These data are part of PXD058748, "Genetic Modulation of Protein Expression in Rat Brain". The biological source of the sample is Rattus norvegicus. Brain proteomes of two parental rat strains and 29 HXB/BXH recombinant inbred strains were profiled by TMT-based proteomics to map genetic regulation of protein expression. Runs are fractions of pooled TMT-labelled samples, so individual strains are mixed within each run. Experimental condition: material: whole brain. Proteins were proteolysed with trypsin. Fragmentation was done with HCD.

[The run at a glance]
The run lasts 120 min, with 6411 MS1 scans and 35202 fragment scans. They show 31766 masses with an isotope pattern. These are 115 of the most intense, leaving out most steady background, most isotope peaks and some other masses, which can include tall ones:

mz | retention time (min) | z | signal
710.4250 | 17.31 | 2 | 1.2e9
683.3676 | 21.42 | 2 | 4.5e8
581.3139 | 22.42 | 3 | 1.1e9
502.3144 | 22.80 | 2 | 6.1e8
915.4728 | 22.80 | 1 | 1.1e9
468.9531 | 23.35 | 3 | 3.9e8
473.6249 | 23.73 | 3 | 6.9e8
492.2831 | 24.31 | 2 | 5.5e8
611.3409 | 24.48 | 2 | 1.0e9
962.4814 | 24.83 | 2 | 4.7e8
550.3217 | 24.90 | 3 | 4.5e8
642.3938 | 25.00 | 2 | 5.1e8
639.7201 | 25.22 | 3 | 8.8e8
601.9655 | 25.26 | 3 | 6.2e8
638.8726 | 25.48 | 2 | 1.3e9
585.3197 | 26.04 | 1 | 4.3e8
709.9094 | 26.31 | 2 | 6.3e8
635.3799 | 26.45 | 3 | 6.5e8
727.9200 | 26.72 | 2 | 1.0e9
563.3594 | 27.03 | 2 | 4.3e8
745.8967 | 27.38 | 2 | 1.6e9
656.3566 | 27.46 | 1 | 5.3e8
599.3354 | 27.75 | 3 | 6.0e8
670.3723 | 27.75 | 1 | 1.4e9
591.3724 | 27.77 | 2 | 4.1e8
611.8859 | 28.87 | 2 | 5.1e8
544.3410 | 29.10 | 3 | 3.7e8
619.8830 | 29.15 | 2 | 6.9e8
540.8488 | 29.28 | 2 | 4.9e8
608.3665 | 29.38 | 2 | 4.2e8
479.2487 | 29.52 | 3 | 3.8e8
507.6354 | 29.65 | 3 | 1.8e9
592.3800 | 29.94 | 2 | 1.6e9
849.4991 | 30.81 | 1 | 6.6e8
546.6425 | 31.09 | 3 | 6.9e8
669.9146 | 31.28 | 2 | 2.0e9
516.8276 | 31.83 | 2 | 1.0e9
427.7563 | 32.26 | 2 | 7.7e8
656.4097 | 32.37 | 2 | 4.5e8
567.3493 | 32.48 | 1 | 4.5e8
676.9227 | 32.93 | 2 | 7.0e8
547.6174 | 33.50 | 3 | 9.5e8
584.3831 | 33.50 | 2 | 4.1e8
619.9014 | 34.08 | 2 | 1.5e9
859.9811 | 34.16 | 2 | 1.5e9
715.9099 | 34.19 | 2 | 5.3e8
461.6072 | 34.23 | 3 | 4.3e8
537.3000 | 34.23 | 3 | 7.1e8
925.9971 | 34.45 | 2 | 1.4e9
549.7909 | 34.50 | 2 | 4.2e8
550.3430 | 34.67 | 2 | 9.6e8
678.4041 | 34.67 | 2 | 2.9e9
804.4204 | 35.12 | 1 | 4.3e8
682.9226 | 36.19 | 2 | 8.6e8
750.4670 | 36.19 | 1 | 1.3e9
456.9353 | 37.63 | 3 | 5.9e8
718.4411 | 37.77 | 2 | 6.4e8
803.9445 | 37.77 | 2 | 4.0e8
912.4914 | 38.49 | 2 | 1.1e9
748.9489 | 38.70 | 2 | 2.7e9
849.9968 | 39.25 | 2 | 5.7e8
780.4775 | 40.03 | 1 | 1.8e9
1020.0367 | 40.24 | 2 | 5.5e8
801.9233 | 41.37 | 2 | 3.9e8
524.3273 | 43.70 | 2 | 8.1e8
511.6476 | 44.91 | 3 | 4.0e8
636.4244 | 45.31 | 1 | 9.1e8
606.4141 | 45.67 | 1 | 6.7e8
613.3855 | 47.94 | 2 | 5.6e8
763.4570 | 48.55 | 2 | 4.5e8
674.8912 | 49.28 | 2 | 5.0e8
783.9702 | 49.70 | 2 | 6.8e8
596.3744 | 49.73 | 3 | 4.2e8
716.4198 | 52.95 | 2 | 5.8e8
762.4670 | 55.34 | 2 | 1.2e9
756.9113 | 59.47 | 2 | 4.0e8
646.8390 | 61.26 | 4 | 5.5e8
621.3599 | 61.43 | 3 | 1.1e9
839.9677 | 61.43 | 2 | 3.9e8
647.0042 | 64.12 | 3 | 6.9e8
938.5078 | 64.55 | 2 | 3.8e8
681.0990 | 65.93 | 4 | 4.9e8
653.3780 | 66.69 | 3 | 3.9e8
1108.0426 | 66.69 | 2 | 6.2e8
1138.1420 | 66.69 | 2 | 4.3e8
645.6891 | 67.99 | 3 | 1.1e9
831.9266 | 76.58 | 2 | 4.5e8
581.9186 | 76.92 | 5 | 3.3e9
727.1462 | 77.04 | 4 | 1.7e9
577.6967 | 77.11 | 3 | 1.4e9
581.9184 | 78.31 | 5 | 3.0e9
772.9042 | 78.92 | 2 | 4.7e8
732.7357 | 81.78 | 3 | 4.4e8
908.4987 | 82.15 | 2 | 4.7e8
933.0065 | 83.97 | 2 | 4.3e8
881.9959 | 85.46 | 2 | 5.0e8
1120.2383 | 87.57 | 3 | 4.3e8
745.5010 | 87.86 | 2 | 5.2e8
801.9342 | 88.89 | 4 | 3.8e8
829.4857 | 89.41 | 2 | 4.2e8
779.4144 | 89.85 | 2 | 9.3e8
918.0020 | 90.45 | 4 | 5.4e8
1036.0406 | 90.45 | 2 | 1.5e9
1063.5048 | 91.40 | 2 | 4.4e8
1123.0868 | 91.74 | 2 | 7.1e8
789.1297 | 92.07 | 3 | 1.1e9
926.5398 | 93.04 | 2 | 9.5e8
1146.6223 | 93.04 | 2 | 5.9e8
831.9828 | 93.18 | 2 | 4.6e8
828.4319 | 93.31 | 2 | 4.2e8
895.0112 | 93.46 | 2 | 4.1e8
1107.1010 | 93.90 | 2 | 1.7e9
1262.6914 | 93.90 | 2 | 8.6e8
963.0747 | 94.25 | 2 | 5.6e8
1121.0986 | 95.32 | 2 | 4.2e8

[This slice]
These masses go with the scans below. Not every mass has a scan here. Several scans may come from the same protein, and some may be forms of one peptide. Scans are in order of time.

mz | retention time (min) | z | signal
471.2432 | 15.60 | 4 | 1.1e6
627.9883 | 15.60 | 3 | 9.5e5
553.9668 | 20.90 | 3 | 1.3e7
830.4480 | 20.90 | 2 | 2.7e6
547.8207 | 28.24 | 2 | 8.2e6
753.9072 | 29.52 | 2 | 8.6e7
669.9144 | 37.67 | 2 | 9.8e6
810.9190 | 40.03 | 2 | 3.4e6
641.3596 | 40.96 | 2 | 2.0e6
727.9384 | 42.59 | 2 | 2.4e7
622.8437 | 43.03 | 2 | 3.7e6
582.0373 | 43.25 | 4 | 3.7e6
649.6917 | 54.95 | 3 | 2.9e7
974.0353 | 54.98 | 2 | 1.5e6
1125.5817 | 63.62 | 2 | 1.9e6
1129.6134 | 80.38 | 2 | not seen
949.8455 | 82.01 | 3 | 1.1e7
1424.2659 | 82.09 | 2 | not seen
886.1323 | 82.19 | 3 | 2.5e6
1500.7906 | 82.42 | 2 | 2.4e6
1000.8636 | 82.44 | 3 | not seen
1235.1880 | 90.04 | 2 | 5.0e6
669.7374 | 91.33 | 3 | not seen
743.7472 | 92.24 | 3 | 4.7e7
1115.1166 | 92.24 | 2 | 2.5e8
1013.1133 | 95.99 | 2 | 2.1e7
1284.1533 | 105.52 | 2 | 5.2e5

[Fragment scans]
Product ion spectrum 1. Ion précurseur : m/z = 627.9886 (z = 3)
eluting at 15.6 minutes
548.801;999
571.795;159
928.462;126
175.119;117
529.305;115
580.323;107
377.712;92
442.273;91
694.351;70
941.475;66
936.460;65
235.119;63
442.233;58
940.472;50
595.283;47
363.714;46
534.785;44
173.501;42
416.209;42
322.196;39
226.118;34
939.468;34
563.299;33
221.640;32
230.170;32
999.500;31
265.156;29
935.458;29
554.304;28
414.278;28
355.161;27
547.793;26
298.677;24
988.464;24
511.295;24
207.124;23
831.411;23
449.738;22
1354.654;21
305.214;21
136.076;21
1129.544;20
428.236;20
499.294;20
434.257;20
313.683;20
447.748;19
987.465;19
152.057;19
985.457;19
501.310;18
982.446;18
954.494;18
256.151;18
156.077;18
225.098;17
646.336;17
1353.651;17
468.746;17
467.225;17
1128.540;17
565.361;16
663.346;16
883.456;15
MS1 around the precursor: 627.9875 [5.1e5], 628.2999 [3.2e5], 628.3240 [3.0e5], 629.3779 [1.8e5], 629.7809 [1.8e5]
Peptide: (tmtpro)-HSPQEAPHVQYER
Reliability: near certain, 99%
Explained peaks:
136.076	immonium Y
175.119	y1
221.640	b1++
256.151	b2-H2O++
265.156	b2++
305.214	cleaved tag
313.683	b3++
355.161	internal PQE
377.712	b4++
414.278	a1
416.209	y6++
442.233	b5++
442.273	b1
467.225	y3
468.746	b6-H2O++
501.310	a2
511.295	b2-H2O
529.305	b2
595.283	y4
694.351	y5
831.411	y6
883.456	b5
928.462	y7
941.475	prec++
954.494	b6
999.500	y8
1128.540	y9
1129.544	y9 iso1
1353.651	y11
1354.654	y11 iso1

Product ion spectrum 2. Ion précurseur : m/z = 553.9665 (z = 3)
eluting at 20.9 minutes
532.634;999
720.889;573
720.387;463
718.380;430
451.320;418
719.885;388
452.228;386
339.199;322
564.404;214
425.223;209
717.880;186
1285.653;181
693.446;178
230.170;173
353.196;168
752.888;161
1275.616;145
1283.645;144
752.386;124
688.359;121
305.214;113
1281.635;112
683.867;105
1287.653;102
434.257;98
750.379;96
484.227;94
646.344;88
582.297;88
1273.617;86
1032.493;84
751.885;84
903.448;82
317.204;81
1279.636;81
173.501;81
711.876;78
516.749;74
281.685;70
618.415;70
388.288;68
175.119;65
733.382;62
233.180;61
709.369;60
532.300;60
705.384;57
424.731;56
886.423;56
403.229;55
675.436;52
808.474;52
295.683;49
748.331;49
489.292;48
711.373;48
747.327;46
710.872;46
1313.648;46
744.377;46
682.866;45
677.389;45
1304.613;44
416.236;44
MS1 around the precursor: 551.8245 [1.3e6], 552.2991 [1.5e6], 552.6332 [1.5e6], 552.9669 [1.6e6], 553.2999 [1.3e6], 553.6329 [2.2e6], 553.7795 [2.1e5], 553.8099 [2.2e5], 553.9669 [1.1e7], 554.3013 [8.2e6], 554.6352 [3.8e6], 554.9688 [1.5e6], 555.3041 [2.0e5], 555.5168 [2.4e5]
Peptide: (tmtpro)-ERDM(ox)DELK(tmtpro)
Reliability: near certain, 99%
Explained peaks:
295.683	b2++
305.214	cleaved tag
353.196	b3++
434.257	b1
451.320	y1
484.227	b5++
532.634	prec-CH4SO+++
564.404	y2
675.436	y3-H2O
677.389	a3
688.359	b3-NH3
693.446	y3
705.384	b3
808.474	y4
903.448	b5-CH4SO
1032.493	b6-CH4SO

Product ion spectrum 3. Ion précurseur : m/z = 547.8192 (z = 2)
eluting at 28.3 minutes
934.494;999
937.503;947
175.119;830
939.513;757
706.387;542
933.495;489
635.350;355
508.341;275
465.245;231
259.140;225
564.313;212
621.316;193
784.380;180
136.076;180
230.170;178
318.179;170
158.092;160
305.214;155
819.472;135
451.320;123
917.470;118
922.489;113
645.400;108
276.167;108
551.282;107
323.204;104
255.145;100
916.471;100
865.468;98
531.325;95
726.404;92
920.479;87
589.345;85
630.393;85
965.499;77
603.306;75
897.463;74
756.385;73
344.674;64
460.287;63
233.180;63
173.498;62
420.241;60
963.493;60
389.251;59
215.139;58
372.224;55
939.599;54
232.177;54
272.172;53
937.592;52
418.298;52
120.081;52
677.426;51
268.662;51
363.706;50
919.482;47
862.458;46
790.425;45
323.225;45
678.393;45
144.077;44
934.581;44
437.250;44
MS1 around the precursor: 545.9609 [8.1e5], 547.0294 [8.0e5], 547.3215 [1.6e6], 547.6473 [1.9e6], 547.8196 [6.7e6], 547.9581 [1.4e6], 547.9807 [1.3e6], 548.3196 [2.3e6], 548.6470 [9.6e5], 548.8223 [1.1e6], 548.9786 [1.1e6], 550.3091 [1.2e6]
Peptide: (tmtpro)-C(cam)VAALTR
Reliability: near certain, 99%
Explained peaks:
158.092	y1-NH3
175.119	y1
259.140	y2-NH3
276.167	y2
305.214	cleaved tag
372.224	y3-NH3
389.251	y3
437.250	a1
460.287	y4
465.245	b1
531.325	y5
564.313	b2
630.393	y6
635.350	b3
678.393	a4
706.387	b4
819.472	b5

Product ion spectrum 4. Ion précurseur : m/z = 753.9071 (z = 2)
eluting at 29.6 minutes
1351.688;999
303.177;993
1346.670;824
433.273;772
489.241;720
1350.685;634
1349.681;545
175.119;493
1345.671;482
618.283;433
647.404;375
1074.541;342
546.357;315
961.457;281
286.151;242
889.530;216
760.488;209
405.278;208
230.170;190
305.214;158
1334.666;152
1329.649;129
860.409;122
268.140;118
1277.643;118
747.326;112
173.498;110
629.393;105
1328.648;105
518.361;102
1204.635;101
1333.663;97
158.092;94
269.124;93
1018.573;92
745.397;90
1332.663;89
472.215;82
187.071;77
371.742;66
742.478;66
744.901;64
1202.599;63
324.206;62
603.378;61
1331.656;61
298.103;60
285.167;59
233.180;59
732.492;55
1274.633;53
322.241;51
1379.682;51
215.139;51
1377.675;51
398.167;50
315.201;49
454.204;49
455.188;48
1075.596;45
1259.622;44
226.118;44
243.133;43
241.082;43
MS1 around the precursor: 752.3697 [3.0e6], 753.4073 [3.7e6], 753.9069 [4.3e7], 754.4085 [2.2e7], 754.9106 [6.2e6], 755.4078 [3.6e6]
Peptide: (tmtpro)-QITIEEGEQR
Reliability: near certain, 99%
Explained peaks:
158.092	y1-NH3
175.119	y1
187.071	internal EG
215.139	internal IT
243.133	internal IE
285.167	y2-H2O
286.151	y2-NH3
303.177	y2
305.214	cleaved tag
405.278	a1
433.273	b1
472.215	y4-NH3
489.241	y4
518.361	a2
546.357	b2
618.283	y5
629.393	b3-H2O
647.404	b3
732.492	a4
742.478	b4-H2O
744.901	prec-H2O++
745.397	prec-NH3++
747.326	y6
760.488	b4
860.409	y7
889.530	b5
961.457	y8
1018.573	b6
1074.541	y9
1075.596	b7
1204.635	b8

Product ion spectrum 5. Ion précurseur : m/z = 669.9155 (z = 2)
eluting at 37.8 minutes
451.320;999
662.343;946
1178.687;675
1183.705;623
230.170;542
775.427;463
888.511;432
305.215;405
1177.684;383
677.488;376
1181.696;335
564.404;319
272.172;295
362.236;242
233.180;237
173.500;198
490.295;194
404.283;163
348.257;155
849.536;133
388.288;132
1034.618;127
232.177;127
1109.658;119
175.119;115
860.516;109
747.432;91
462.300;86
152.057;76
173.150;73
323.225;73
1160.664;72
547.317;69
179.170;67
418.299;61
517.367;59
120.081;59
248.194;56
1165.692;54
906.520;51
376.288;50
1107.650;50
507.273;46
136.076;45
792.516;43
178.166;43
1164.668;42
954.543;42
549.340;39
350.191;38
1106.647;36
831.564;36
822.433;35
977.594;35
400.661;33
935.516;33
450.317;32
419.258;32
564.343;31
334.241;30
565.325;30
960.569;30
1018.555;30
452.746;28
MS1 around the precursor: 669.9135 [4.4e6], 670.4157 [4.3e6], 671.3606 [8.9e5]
Peptide: (tmtpro)-GQGDLLK(tmtpro)
Reliability: near certain, 99%
Explained peaks:
305.215	cleaved tag
334.241	a1
362.236	b1
451.320	y1
462.300	a2
490.295	b2
547.317	b3
564.404	y2
662.343	b4
677.488	y3
747.432	a5
775.427	b5
792.516	y4
849.536	y5
860.516	a6
888.511	b6
960.569	y6-NH3
977.594	y6

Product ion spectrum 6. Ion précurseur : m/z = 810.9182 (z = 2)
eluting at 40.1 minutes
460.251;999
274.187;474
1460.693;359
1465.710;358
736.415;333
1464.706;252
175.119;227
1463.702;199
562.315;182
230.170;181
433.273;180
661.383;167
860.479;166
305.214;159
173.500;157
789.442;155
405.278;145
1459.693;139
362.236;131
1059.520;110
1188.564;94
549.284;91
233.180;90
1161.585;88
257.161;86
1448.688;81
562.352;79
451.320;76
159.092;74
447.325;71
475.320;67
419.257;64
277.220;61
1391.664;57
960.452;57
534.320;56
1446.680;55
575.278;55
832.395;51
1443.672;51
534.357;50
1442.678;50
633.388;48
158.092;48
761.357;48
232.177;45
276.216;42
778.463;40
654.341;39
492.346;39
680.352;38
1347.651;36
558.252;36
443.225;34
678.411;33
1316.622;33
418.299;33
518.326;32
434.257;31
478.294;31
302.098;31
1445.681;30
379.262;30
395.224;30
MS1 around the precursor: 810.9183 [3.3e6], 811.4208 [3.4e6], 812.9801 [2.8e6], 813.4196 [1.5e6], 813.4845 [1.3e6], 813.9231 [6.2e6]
Peptide: (tmtpro)-QEVQAWDGEVR
Reliability: near certain, 99%
Explained peaks:
158.092	y1-NH3
159.092	immonium W
175.119	y1
257.161	y2-NH3
274.187	y2
302.098	internal DGE
305.214	cleaved tag
405.278	a1
433.273	b1
443.225	y4-NH3
460.251	y4
534.320	a2
558.252	y5-NH3
562.315	b2
575.278	y5
633.388	a3
661.383	b3
761.357	y6
789.442	b4
832.395	y7
860.479	b5
960.452	y8
1059.520	y9
1161.585	b7
1188.564	y10
1347.651	b9

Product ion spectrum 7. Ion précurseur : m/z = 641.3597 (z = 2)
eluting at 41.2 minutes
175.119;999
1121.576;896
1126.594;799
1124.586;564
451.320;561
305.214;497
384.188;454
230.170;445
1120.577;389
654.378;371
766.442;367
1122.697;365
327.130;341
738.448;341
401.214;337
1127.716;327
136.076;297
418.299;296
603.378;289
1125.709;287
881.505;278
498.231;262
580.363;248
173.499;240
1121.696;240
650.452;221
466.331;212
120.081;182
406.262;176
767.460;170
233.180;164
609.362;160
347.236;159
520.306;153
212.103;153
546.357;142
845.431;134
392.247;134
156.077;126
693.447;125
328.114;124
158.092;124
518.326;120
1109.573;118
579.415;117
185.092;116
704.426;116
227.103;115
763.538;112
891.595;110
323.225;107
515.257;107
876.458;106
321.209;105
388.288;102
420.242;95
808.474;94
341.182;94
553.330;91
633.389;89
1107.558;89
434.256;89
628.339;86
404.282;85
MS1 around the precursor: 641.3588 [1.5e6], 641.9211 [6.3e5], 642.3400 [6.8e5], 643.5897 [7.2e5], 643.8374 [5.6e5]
Peptide: (tmtpro)-TFTINPER
Reliability: near certain, 99%
Explained peaks:
120.081	immonium F
158.092	y1-NH3
175.119	y1
305.214	cleaved tag
384.188	y3-NH3
401.214	y3
406.262	b1
498.231	y4-NH3
515.257	y4
553.330	b2
628.339	y5
654.378	b3
767.460	b4
876.458	y7
881.505	b5

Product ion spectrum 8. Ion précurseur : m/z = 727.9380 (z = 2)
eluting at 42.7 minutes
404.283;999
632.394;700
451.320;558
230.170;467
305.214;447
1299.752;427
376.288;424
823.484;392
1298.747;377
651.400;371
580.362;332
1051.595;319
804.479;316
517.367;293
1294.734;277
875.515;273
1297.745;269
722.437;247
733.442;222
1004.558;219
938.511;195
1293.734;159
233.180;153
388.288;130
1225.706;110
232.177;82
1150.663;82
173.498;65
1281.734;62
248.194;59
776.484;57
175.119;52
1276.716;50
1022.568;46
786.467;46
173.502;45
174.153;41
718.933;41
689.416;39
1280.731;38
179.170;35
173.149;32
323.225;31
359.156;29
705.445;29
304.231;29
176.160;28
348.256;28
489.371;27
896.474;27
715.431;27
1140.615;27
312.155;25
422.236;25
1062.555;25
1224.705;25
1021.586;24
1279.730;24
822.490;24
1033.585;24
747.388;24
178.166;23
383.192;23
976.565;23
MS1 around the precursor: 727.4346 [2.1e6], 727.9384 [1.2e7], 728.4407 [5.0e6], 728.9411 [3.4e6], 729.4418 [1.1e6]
Peptide: (tmtpro)-VLDTAAEK(tmtpro)
Reliability: near certain, 99%
Explained peaks:
305.214	cleaved tag
359.156	internal DTAA
376.288	a1
404.283	b1
451.320	y1
489.371	a2
517.367	b2
580.362	y2
632.394	b3
651.400	y3
705.445	a4
715.431	b4-H2O
718.933	prec-H2O++
722.437	y4
733.442	b4
776.484	a5
786.467	b5-H2O
804.479	b5
823.484	y5
875.515	b6
938.511	y6
976.565	a7
1004.558	b7
1033.585	y7-H2O
1051.595	y7

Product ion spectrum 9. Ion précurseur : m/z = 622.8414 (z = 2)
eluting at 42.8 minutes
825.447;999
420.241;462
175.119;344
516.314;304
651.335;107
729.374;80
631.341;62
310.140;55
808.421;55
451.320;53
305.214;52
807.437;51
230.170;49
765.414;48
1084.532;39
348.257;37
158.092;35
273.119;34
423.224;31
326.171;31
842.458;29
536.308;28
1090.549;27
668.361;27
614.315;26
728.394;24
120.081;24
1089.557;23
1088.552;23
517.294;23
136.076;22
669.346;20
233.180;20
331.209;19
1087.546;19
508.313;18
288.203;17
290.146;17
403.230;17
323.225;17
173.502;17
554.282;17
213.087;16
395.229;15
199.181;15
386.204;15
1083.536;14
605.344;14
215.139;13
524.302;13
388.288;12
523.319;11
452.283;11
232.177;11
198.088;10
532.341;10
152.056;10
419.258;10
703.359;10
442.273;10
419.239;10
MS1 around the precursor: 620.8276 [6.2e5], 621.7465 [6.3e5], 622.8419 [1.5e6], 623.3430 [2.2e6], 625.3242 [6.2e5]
Peptide: (tmtpro)-DPPDLLDR
Reliability: near certain, 99%
Explained peaks:
158.092	y1-NH3
175.119	y1
213.087	internal PD
273.119	y2-NH3
290.146	y2
305.214	cleaved tag
310.140	internal PPD
326.171	internal PDL
386.204	y3-NH3
403.230	y3
420.241	b1
423.224	internal PPDL
516.314	y4
517.294	b2
536.308	internal PPDLL
554.282	internal PDLLD
614.315	y5-NH3
631.341	y5
651.335	internal PPDLLD
728.394	y6
729.374	b4
807.437	y7-H2O
808.421	y7-NH3
825.447	y7
842.458	b5

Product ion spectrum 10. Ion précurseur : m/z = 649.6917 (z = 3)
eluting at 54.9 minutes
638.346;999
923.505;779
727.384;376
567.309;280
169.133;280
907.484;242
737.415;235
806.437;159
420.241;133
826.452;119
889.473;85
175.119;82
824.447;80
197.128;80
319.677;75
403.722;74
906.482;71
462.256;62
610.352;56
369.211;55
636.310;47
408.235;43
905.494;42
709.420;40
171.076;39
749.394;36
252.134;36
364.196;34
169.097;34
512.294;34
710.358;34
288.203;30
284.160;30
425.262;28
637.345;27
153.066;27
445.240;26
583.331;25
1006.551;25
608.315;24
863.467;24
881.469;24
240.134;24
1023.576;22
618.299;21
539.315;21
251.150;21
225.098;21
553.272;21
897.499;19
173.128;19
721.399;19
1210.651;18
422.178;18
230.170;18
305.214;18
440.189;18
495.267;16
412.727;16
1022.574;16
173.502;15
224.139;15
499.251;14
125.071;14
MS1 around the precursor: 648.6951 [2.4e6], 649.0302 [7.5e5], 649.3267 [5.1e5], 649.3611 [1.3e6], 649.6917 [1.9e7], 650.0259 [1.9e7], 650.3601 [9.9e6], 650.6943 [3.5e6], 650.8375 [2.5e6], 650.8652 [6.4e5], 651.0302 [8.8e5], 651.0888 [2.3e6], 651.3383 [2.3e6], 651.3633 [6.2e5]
Peptide: (tmtpro)-DFAVSTVPVSGASHLR
Reliability: near certain, 99%
Explained peaks:
169.133	internal VP-CO
175.119	y1
197.128	internal VP
225.098	internal SH
251.150	internal HL
284.160	internal PVS
288.203	y2
305.214	cleaved tag
364.196	y7++
408.235	y3-NH3
420.241	b1
425.262	y3
462.256	y9++
495.267	y4-NH3
499.251	internal PVSGAS
512.294	y4
539.315	a2
567.309	b2
583.331	y5
610.352	a3
638.346	b3
709.420	a4
710.358	y7-NH3
727.384	y7
737.415	b4
806.437	b5-H2O
824.447	b5
826.452	y8
905.494	y9-H2O
906.482	y9-NH3
907.484	b6-H2O
923.505	y9
1006.551	b7-H2O
1022.574	y10
1210.651	y12

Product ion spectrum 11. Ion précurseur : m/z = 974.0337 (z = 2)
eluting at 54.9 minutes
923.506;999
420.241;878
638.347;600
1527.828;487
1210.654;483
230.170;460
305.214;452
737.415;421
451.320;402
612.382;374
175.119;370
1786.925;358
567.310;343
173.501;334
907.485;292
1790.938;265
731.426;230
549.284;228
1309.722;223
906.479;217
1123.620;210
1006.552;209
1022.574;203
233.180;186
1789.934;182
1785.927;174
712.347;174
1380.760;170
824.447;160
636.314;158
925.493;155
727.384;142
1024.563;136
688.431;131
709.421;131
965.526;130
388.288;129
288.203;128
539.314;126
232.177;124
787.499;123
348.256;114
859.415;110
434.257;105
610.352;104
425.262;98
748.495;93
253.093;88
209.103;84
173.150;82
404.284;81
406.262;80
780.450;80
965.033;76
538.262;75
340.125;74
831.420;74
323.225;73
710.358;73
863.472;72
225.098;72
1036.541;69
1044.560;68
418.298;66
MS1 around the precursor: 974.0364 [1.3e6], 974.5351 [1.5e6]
The same neutral mass as scan 10, in a different charge state and at about the same time. Shared peaks include that scan's b5, y1, y2, y3, y7, y9, y10 and y12.
Peptide: (tmtpro)-DFAVSTVPVSGASHLR
Reliability: near certain, 99%
Explained peaks:
175.119	y1
225.098	internal SH
288.203	y2
305.214	cleaved tag
420.241	b1
425.262	y3
539.314	a2
567.310	b2
610.352	a3
638.347	b3
709.421	a4
710.358	y7-NH3
727.384	y7
737.415	b4
824.447	b5
906.479	y9-NH3
907.485	b6-H2O
923.506	y9
925.493	b6
965.033	prec-H2O++
965.526	prec-NH3++
1006.552	b7-H2O
1022.574	y10
1024.563	b7
1123.620	y11
1210.654	y12
1309.722	y13
1380.760	y14
1527.828	y15

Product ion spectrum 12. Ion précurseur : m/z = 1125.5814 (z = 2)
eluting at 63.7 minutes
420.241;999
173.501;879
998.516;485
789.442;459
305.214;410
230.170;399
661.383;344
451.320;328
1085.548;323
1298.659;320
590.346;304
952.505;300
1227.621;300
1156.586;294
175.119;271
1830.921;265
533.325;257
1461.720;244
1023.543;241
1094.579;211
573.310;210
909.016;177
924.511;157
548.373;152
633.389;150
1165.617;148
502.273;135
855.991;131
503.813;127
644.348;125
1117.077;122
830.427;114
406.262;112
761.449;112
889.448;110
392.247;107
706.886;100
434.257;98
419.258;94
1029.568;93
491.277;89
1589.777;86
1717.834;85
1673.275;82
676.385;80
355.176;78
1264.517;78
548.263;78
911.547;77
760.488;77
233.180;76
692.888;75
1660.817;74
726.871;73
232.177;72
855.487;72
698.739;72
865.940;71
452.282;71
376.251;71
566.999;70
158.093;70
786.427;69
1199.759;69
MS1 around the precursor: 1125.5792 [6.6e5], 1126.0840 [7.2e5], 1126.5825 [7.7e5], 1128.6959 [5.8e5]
Peptide: (tmtpro)-DLGAQYAAASPAWAAAQQR
Reliability: near certain, 99%
Explained peaks:
158.093	y1-NH3
175.119	y1
305.214	cleaved tag
355.176	internal PAW
392.247	a1
420.241	b1
502.273	y4
533.325	b2
573.310	y5
590.346	b3
633.389	a4
644.348	y6
661.383	b4
761.449	a5
789.442	b5
830.427	y7
924.511	a6
952.505	b6
998.516	y9
1023.543	b7
1085.548	y10
1094.579	b8
1117.077	prec-NH3++
1156.586	y11
1165.617	b9
1227.621	y12
1298.659	y13
1461.720	y14
1589.777	y15
1660.817	y16
1717.834	y17
1830.921	y18

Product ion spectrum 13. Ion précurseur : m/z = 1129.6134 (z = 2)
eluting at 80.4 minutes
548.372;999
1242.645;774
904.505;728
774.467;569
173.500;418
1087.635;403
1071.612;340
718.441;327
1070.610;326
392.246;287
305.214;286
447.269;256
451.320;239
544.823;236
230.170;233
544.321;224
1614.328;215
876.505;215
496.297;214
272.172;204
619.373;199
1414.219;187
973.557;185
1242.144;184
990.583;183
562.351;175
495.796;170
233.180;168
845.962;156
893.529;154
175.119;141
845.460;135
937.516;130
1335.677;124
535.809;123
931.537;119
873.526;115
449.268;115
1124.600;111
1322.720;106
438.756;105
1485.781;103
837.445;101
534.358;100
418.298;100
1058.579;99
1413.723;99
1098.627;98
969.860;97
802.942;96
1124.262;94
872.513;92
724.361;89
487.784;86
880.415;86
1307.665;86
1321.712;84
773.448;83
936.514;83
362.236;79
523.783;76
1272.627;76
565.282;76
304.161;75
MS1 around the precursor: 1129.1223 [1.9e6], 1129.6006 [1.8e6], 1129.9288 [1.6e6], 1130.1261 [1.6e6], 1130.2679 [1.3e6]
Peptide: (tmtpro)-GM(ox)NTLVGYDLVPEPK(tmtpro) with an M+1 precursor
Reliability: toss-up, 55%
Lower-ranked matches: (tmtpro)-GM(ox)DTLVGYDLVPEPK(tmtpro) - long shot, 20%; other - long shot, 25%
The fragments do not clearly separate these candidates.
Explained peaks for the leading candidate:
305.214	cleaved tag
362.236	b1
451.320	y1
548.372	y2
724.361	b4
773.448	b5-CH4SO
774.467	y4
837.445	b5
872.513	b6-CH4SO
936.514	b6
937.516	b6 iso1

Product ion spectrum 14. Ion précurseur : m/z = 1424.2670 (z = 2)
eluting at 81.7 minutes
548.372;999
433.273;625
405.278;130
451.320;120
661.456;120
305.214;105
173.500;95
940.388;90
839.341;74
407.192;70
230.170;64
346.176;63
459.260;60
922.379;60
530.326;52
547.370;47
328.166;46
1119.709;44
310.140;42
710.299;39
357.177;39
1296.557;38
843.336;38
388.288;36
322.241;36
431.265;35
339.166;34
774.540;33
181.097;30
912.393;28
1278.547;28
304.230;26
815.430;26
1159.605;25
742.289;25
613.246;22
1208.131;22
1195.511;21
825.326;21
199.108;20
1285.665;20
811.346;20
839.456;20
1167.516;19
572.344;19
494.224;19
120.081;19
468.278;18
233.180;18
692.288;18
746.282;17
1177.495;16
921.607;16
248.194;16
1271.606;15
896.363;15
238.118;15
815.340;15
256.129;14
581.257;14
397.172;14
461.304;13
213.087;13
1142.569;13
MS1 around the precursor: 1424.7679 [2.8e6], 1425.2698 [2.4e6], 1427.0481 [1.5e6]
Peptide: (tmtpro)-QPPPDSSEETPSATPTFIIPK(tmtpro)
Reliability: near certain, 99%
Explained peaks:
120.081	immonium F
181.097	internal TP-H2O
199.108	internal TP
213.087	internal PD
238.118	internal PSA-H2O
256.129	internal PSA
305.214	cleaved tag
310.140	internal PPD
328.166	internal PTF-H2O
346.176	internal PTF
357.177	internal TPSA
397.172	internal PPDS
405.278	a1
407.192	internal PPPD
433.273	b1
451.320	y1
459.260	internal PTFI
494.224	internal PPPDS
530.326	b2
548.372	y2
572.344	internal PTFII
581.257	internal PPPDSS
613.246	internal PPDSSE
661.456	y3
774.540	y4
839.456	b5
921.607	y5
1119.709	y7
1142.569	b8
1159.605	y19++
1208.131	y20++
1271.606	b9

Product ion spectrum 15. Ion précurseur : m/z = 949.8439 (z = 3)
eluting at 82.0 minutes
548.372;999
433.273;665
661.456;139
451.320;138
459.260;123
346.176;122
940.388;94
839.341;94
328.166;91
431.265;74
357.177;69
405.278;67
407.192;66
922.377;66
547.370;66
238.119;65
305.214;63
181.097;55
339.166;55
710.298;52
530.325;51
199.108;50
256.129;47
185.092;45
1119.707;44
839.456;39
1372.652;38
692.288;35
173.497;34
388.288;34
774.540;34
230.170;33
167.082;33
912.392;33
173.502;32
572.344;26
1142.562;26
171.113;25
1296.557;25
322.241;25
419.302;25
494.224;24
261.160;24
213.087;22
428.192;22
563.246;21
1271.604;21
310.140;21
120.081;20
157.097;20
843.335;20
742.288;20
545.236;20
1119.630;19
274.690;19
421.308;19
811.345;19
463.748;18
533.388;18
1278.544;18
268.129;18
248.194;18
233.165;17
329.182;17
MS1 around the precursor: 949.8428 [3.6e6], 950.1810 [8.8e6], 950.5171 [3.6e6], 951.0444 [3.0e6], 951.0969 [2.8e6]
Same neutral mass as scan 14, in a different charge state and at about the same time. The peaks in common include scan 14's b5, b8, b9, y1, y2, y3, y4 and y7.
Peptide: (tmtpro)-QPPPDSSEETPSATPTFIIPK(tmtpro)
Reliability: near certain, 99%
Explained peaks:
120.081	immonium F
157.097	internal PS-CO
167.082	internal PS-H2O
171.113	internal TP-CO
181.097	internal TP-H2O
185.092	internal PS
199.108	internal TP
213.087	internal PD
233.165	internal FI-CO
238.119	internal PSA-H2O
256.129	internal PSA
261.160	internal FI
274.690	y2++
305.214	cleaved tag
310.140	internal PPD
328.166	internal PTF-H2O
346.176	internal PTF
357.177	internal TPSA
405.278	a1
407.192	internal PPPD
433.273	b1
451.320	y1
459.260	internal PTFI
494.224	internal PPPDS
530.325	b2
548.372	y2
572.344	internal PTFII
661.456	y3
774.540	y4
839.456	b5
1119.707	y7
1142.562	b8
1271.604	b9
1372.652	b10

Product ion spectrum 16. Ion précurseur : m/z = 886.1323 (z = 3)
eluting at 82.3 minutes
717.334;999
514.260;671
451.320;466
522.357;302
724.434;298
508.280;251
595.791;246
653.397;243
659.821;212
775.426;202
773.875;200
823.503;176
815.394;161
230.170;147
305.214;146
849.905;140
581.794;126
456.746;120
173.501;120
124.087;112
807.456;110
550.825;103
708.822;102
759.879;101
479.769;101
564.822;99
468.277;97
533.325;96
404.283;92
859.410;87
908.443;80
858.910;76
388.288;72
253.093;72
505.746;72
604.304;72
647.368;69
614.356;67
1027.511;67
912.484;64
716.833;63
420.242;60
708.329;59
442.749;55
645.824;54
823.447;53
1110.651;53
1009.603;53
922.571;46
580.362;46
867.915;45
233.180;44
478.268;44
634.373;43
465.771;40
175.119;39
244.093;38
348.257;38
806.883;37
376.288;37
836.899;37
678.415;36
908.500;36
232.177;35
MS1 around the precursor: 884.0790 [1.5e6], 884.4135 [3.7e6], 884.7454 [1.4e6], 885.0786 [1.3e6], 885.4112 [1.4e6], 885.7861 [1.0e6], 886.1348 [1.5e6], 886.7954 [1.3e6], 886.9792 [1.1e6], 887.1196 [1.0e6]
Peptide: (tmtpro)-VENQHDYQDITSVVAMAK(tmtpro)
Reliability: near certain, 99%
Explained peaks:
244.093	internal EN
253.093	internal HD
305.214	cleaved tag
376.288	a1
404.283	b1
451.320	y1
456.746	b5++
505.746	b6-NH3++
514.260	b6++
522.357	y2
533.325	b2
595.791	b7++
647.368	b3
653.397	y3
659.821	b8++
708.329	b9-H2O++
708.822	b9-NH3++
717.334	b9++
724.434	y4
773.875	b10++
775.426	b4
815.394	b11-H2O++
823.503	y5
858.910	b12-H2O++
859.410	b12-NH3++
867.915	b12++
908.443	b13-H2O++
912.484	b5
922.571	y6
1009.603	y7
1027.511	b6
1110.651	y8

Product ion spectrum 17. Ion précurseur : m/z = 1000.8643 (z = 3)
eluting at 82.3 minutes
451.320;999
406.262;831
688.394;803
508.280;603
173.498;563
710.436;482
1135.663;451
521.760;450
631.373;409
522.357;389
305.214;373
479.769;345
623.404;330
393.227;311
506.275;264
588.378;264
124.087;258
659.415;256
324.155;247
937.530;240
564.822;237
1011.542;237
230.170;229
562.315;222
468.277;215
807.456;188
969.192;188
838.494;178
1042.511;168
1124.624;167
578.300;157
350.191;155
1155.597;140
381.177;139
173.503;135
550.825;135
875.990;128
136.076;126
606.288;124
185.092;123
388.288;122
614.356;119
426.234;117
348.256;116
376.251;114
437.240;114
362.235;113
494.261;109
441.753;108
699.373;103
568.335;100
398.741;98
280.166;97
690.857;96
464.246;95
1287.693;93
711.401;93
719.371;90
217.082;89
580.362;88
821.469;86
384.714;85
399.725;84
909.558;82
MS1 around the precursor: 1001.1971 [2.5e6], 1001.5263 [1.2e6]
Peptide: (tmtpro)-TPQGPPEIYSDTQFPSLQSTAK(tmtpro)
Reliability: near certain, 99%
Explained peaks:
136.076	immonium Y
305.214	cleaved tag
324.155	internal PPE
381.177	internal GPPE
406.262	b1
426.234	internal PSLQ
437.240	internal PPEI
451.320	y1
522.357	y2
568.335	y8++
606.288	internal PQGPPE
623.404	y3
631.373	b3
688.394	b4
710.436	y4
821.469	y5-NH3
838.494	y5
1011.542	b7
1124.624	b8
1135.663	y8
1287.693	b9

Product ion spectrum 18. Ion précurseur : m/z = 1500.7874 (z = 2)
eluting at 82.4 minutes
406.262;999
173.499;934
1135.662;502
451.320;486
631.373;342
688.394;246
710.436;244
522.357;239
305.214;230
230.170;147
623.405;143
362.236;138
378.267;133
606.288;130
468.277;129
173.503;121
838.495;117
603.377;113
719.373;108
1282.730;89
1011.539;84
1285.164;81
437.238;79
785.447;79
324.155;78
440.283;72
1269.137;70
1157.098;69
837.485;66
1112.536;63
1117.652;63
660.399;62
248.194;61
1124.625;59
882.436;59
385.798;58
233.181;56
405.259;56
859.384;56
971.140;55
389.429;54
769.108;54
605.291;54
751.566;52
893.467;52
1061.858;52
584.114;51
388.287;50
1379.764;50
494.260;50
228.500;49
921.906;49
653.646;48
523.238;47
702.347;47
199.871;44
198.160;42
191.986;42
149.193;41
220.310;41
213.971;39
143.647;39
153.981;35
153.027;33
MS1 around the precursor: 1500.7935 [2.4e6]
Same neutral mass as scan 17, in a different charge state and at about the same time. Recurring here: that scan's b7, b8, y1, y2, y3, y4, y5 and y8.
Peptide: (tmtpro)-TPQGPPEIYSDTQFPSLQSTAK(tmtpro)
Reliability: near certain, 99%
Explained peaks:
305.214	cleaved tag
324.155	internal PPE
378.267	a1
406.262	b1
437.238	internal PPEI
451.320	y1
522.357	y2
603.377	a3
606.288	internal PQGPPE
623.405	y3
631.373	b3
660.399	a4
688.394	b4
710.436	y4
785.447	b5
838.495	y5
1011.539	b7
1117.652	y8-H2O
1124.625	b8
1135.662	y8
1157.098	y18++
1282.730	y9

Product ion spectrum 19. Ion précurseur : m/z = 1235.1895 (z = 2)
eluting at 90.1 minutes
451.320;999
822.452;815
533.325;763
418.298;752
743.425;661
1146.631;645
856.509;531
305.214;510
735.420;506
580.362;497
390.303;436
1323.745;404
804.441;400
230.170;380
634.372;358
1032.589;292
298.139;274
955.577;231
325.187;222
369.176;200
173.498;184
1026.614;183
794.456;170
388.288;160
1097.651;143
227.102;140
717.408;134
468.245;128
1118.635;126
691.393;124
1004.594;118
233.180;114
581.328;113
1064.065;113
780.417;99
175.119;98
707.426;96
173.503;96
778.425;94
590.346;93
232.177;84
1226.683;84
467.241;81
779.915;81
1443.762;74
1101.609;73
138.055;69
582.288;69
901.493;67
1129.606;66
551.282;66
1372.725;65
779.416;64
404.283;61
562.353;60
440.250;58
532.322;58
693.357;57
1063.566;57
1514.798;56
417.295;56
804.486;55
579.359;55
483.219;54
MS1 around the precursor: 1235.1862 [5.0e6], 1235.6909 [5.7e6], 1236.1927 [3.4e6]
Peptide: (tmtpro)-IDTTSPLNPEAAVLYEK(tmtpro)
Reliability: near certain, 99%
Explained peaks:
227.102	internal PE
298.139	internal PEA
305.214	cleaved tag
325.187	internal PLN
369.176	internal PEAA
390.303	a1
418.298	b1
451.320	y1
468.245	internal PEAAV
533.325	b2
551.282	internal PLNPE
562.353	y2-H2O
580.362	y2
581.328	internal PEAAVL
634.372	b3
707.426	a4
717.408	b4-H2O
735.420	b4
743.425	y3
794.456	a5
804.441	b5-H2O
822.452	b5
856.509	y4
901.493	b6-H2O
955.577	y5
1004.594	a7
1026.614	y6
1032.589	b7
1097.651	y7
1118.635	a8
1129.606	b8-NH3
1146.631	b8
1226.683	y8
1323.745	y9
1372.725	b10
1443.762	b11
1514.798	b12

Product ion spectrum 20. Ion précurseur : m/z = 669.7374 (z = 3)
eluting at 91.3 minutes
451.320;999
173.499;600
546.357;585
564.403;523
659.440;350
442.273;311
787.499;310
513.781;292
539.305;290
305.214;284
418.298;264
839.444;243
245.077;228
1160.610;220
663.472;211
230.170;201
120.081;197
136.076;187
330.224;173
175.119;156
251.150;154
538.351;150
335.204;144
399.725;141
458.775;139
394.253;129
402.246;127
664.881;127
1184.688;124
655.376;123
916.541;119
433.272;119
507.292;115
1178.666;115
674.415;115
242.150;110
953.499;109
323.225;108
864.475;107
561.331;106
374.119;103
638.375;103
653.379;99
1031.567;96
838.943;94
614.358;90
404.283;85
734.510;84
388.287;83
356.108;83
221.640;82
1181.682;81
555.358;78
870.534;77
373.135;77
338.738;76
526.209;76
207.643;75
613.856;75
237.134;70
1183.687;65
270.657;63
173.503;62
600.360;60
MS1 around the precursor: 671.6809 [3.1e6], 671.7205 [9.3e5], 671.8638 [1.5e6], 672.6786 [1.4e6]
Peptide: (tmtpro)-LQLQEDELAVLK(tmtpro)
Reliability: near certain, 99%
Explained peaks:
305.214	cleaved tag
356.108	internal EDE-H2O
373.135	internal QED
374.119	internal EDE
418.298	b1
451.320	y1
546.357	b2
564.403	y2
659.440	b3
663.472	y3
734.510	y4
787.499	b4
916.541	b5
1031.567	b6
1160.610	b7

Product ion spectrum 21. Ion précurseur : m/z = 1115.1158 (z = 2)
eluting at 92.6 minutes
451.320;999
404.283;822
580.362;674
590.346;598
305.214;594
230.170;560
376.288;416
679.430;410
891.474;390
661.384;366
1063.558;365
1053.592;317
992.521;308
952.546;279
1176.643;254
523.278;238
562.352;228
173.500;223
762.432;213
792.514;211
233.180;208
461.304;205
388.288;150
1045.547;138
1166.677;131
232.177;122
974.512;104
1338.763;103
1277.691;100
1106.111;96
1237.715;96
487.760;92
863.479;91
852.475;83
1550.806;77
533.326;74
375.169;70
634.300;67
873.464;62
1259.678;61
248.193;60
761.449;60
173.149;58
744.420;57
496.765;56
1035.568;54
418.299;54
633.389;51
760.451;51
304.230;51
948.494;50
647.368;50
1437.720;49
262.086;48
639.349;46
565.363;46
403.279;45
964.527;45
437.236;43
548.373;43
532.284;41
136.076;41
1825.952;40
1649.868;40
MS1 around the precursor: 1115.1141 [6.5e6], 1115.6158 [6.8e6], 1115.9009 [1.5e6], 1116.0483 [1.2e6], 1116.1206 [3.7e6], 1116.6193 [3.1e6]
Peptide: (tmtpro)-VGEATETALTC(cam)LVEK(tmtpro)
Reliability: near certain, 99%
Explained peaks:
262.086	internal TC(cam)
305.214	cleaved tag
375.169	internal LTC(cam)
376.288	a1
404.283	b1
451.320	y1
461.304	b2
562.352	a3
580.362	y2
590.346	b3
633.389	a4
661.384	b4
679.430	y3
744.420	b5-H2O
762.432	b5
792.514	y4
863.479	a6
873.464	b6-H2O
891.474	b6
952.546	y5
964.527	a7
974.512	b7-H2O
992.521	b7
1035.568	a8
1045.547	b8-H2O
1053.592	y6
1063.558	b8
1106.111	prec-H2O++
1166.677	y7
1176.643	b9
1237.715	y8
1259.678	b10-H2O
1277.691	b10
1338.763	y9
1437.720	b11
1550.806	b12
1649.868	b13
1825.952	y14

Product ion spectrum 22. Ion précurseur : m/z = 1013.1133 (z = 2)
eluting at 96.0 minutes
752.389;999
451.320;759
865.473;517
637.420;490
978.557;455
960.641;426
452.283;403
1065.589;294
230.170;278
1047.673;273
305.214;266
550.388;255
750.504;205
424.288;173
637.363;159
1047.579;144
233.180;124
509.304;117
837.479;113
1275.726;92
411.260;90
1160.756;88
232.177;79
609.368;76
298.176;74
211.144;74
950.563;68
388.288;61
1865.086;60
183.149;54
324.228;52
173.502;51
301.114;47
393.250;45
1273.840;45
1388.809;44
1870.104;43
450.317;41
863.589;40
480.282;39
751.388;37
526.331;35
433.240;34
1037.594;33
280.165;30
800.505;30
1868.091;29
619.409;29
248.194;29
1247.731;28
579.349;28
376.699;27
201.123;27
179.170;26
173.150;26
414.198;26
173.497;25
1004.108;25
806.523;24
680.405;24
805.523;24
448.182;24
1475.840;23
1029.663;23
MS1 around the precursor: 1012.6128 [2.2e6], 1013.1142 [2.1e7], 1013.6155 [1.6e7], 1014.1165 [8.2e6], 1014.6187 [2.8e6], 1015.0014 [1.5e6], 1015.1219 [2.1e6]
Peptide: (tmtpro)-FGQDIISPLLSVK(tmtpro)
Reliability: near certain, 99%
Explained peaks:
183.149	internal PL-CO
201.123	internal IS
211.144	internal PL
280.165	internal ISP-H2O
298.176	internal ISP
301.114	internal GQD
305.214	cleaved tag
324.228	internal PLL
411.260	internal IISP
414.198	internal GQDI
424.288	a1
451.320	y1
452.283	b1
509.304	b2
550.388	y2
609.368	a3
619.409	y3-H2O
637.363	b3
637.420	y3
750.504	y4
752.389	b4
837.479	a5
863.589	y5
865.473	b5
950.563	a6
960.641	y6
978.557	b6
1004.108	prec-H2O++
1029.663	y7-H2O
1037.594	a7
1047.579	b7-H2O
1047.673	y7
1065.589	b7
1160.756	y8
1247.731	a9
1273.840	y9
1275.726	b9
1388.809	b10
1475.840	b11

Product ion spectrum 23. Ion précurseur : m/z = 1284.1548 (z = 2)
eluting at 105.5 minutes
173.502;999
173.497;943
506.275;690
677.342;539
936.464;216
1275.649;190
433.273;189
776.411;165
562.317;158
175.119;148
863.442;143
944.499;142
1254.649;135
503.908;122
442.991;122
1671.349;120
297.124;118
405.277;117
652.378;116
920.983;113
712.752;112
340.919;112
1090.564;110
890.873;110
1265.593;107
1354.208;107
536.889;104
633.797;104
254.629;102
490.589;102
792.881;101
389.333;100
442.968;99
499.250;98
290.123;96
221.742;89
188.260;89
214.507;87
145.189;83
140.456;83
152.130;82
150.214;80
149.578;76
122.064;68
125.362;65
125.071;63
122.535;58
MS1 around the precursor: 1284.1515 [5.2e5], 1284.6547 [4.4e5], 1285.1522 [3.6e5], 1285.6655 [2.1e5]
Peptide: (tmtpro)-QEDVSVQLEALDIMADMLSR
Reliability: very likely, 90%
Explained peaks:
175.119	y1
405.277	a1
433.273	b1
506.275	y4
562.317	b2
677.342	b3
776.411	b4
863.442	b5
936.464	y8
944.499	b6-H2O
1090.564	b7
1275.649	prec-NH3++

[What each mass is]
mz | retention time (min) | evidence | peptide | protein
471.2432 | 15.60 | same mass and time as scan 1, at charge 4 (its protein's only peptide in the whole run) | (tmtpro)-HSPQEAPHVQYER | Cntfr (rests on one peptide)
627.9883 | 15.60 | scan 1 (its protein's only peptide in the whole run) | (tmtpro)-HSPQEAPHVQYER | Cntfr (rests on one peptide)
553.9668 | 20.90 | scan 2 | (tmtpro)-ERDM(ox)DELK(tmtpro) | Atp1a1
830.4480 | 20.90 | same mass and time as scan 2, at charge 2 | (tmtpro)-ERDM(ox)DELK(tmtpro) | Atp1a1
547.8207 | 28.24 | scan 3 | (tmtpro)-C(cam)VAALTR | Cand1
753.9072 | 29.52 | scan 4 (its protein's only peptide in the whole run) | (tmtpro)-QITIEEGEQR | Rab6b (rests on one peptide)
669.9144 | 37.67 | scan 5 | (tmtpro)-GQGDLLK(tmtpro) | Plcl1
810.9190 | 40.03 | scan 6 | (tmtpro)-QEVQAWDGEVR | Usp5
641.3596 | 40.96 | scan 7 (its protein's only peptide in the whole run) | (tmtpro)-TFTINPER | Fryl (rests on one peptide)
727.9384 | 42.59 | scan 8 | (tmtpro)-VLDTAAEK(tmtpro) | Gria1 (or a close relative)
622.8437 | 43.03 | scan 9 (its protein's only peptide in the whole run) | (tmtpro)-DPPDLLDR | Strbp (rests on one peptide)
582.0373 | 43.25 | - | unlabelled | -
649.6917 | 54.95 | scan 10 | (tmtpro)-DFAVSTVPVSGASHLR | Ddah2
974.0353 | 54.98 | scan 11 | (tmtpro)-DFAVSTVPVSGASHLR | Ddah2
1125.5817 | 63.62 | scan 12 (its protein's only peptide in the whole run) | (tmtpro)-DLGAQYAAASPAWAAAQQR | Arid1b (rests on one peptide)
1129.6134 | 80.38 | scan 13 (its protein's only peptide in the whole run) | (tmtpro)-GM(ox)NTLVGYDLVPEPK(tmtpro) with an M+1 precursor (uncertain) | Cox5a, if the peptide is right (rests on one peptide)
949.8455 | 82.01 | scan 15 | (tmtpro)-QPPPDSSEETPSATPTFIIPK(tmtpro) | Ptpa
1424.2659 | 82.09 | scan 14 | (tmtpro)-QPPPDSSEETPSATPTFIIPK(tmtpro) | Ptpa
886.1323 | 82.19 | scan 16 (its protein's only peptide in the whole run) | (tmtpro)-VENQHDYQDITSVVAMAK(tmtpro) | Syn3 (rests on one peptide)
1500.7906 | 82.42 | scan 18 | (tmtpro)-TPQGPPEIYSDTQFPSLQSTAK(tmtpro) | Cdv3
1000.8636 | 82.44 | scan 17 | (tmtpro)-TPQGPPEIYSDTQFPSLQSTAK(tmtpro) | Cdv3
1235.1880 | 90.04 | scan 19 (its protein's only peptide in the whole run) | (tmtpro)-IDTTSPLNPEAAVLYEK(tmtpro) | Aktip (rests on one peptide)
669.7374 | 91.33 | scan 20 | (tmtpro)-LQLQEDELAVLK(tmtpro) | Eml2
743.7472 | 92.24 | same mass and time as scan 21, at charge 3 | (tmtpro)-VGEATETALTC(cam)LVEK(tmtpro) | Atp2a2 (or a close relative)
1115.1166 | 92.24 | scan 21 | (tmtpro)-VGEATETALTC(cam)LVEK(tmtpro) | Atp2a2 (or a close relative)
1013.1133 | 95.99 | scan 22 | (tmtpro)-FGQDIISPLLSVK(tmtpro) | Scfd1
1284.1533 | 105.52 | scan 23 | (tmtpro)-QEDVSVQLEALDIMADMLSR | Cand1

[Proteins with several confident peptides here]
- Scans 3 and 23: 2 peptides of Cullin-associated NEDD8-dissociated protein 1 (Cand1, P97536). These scans cover residues 145-164 and 802-808 of its 1230 residues.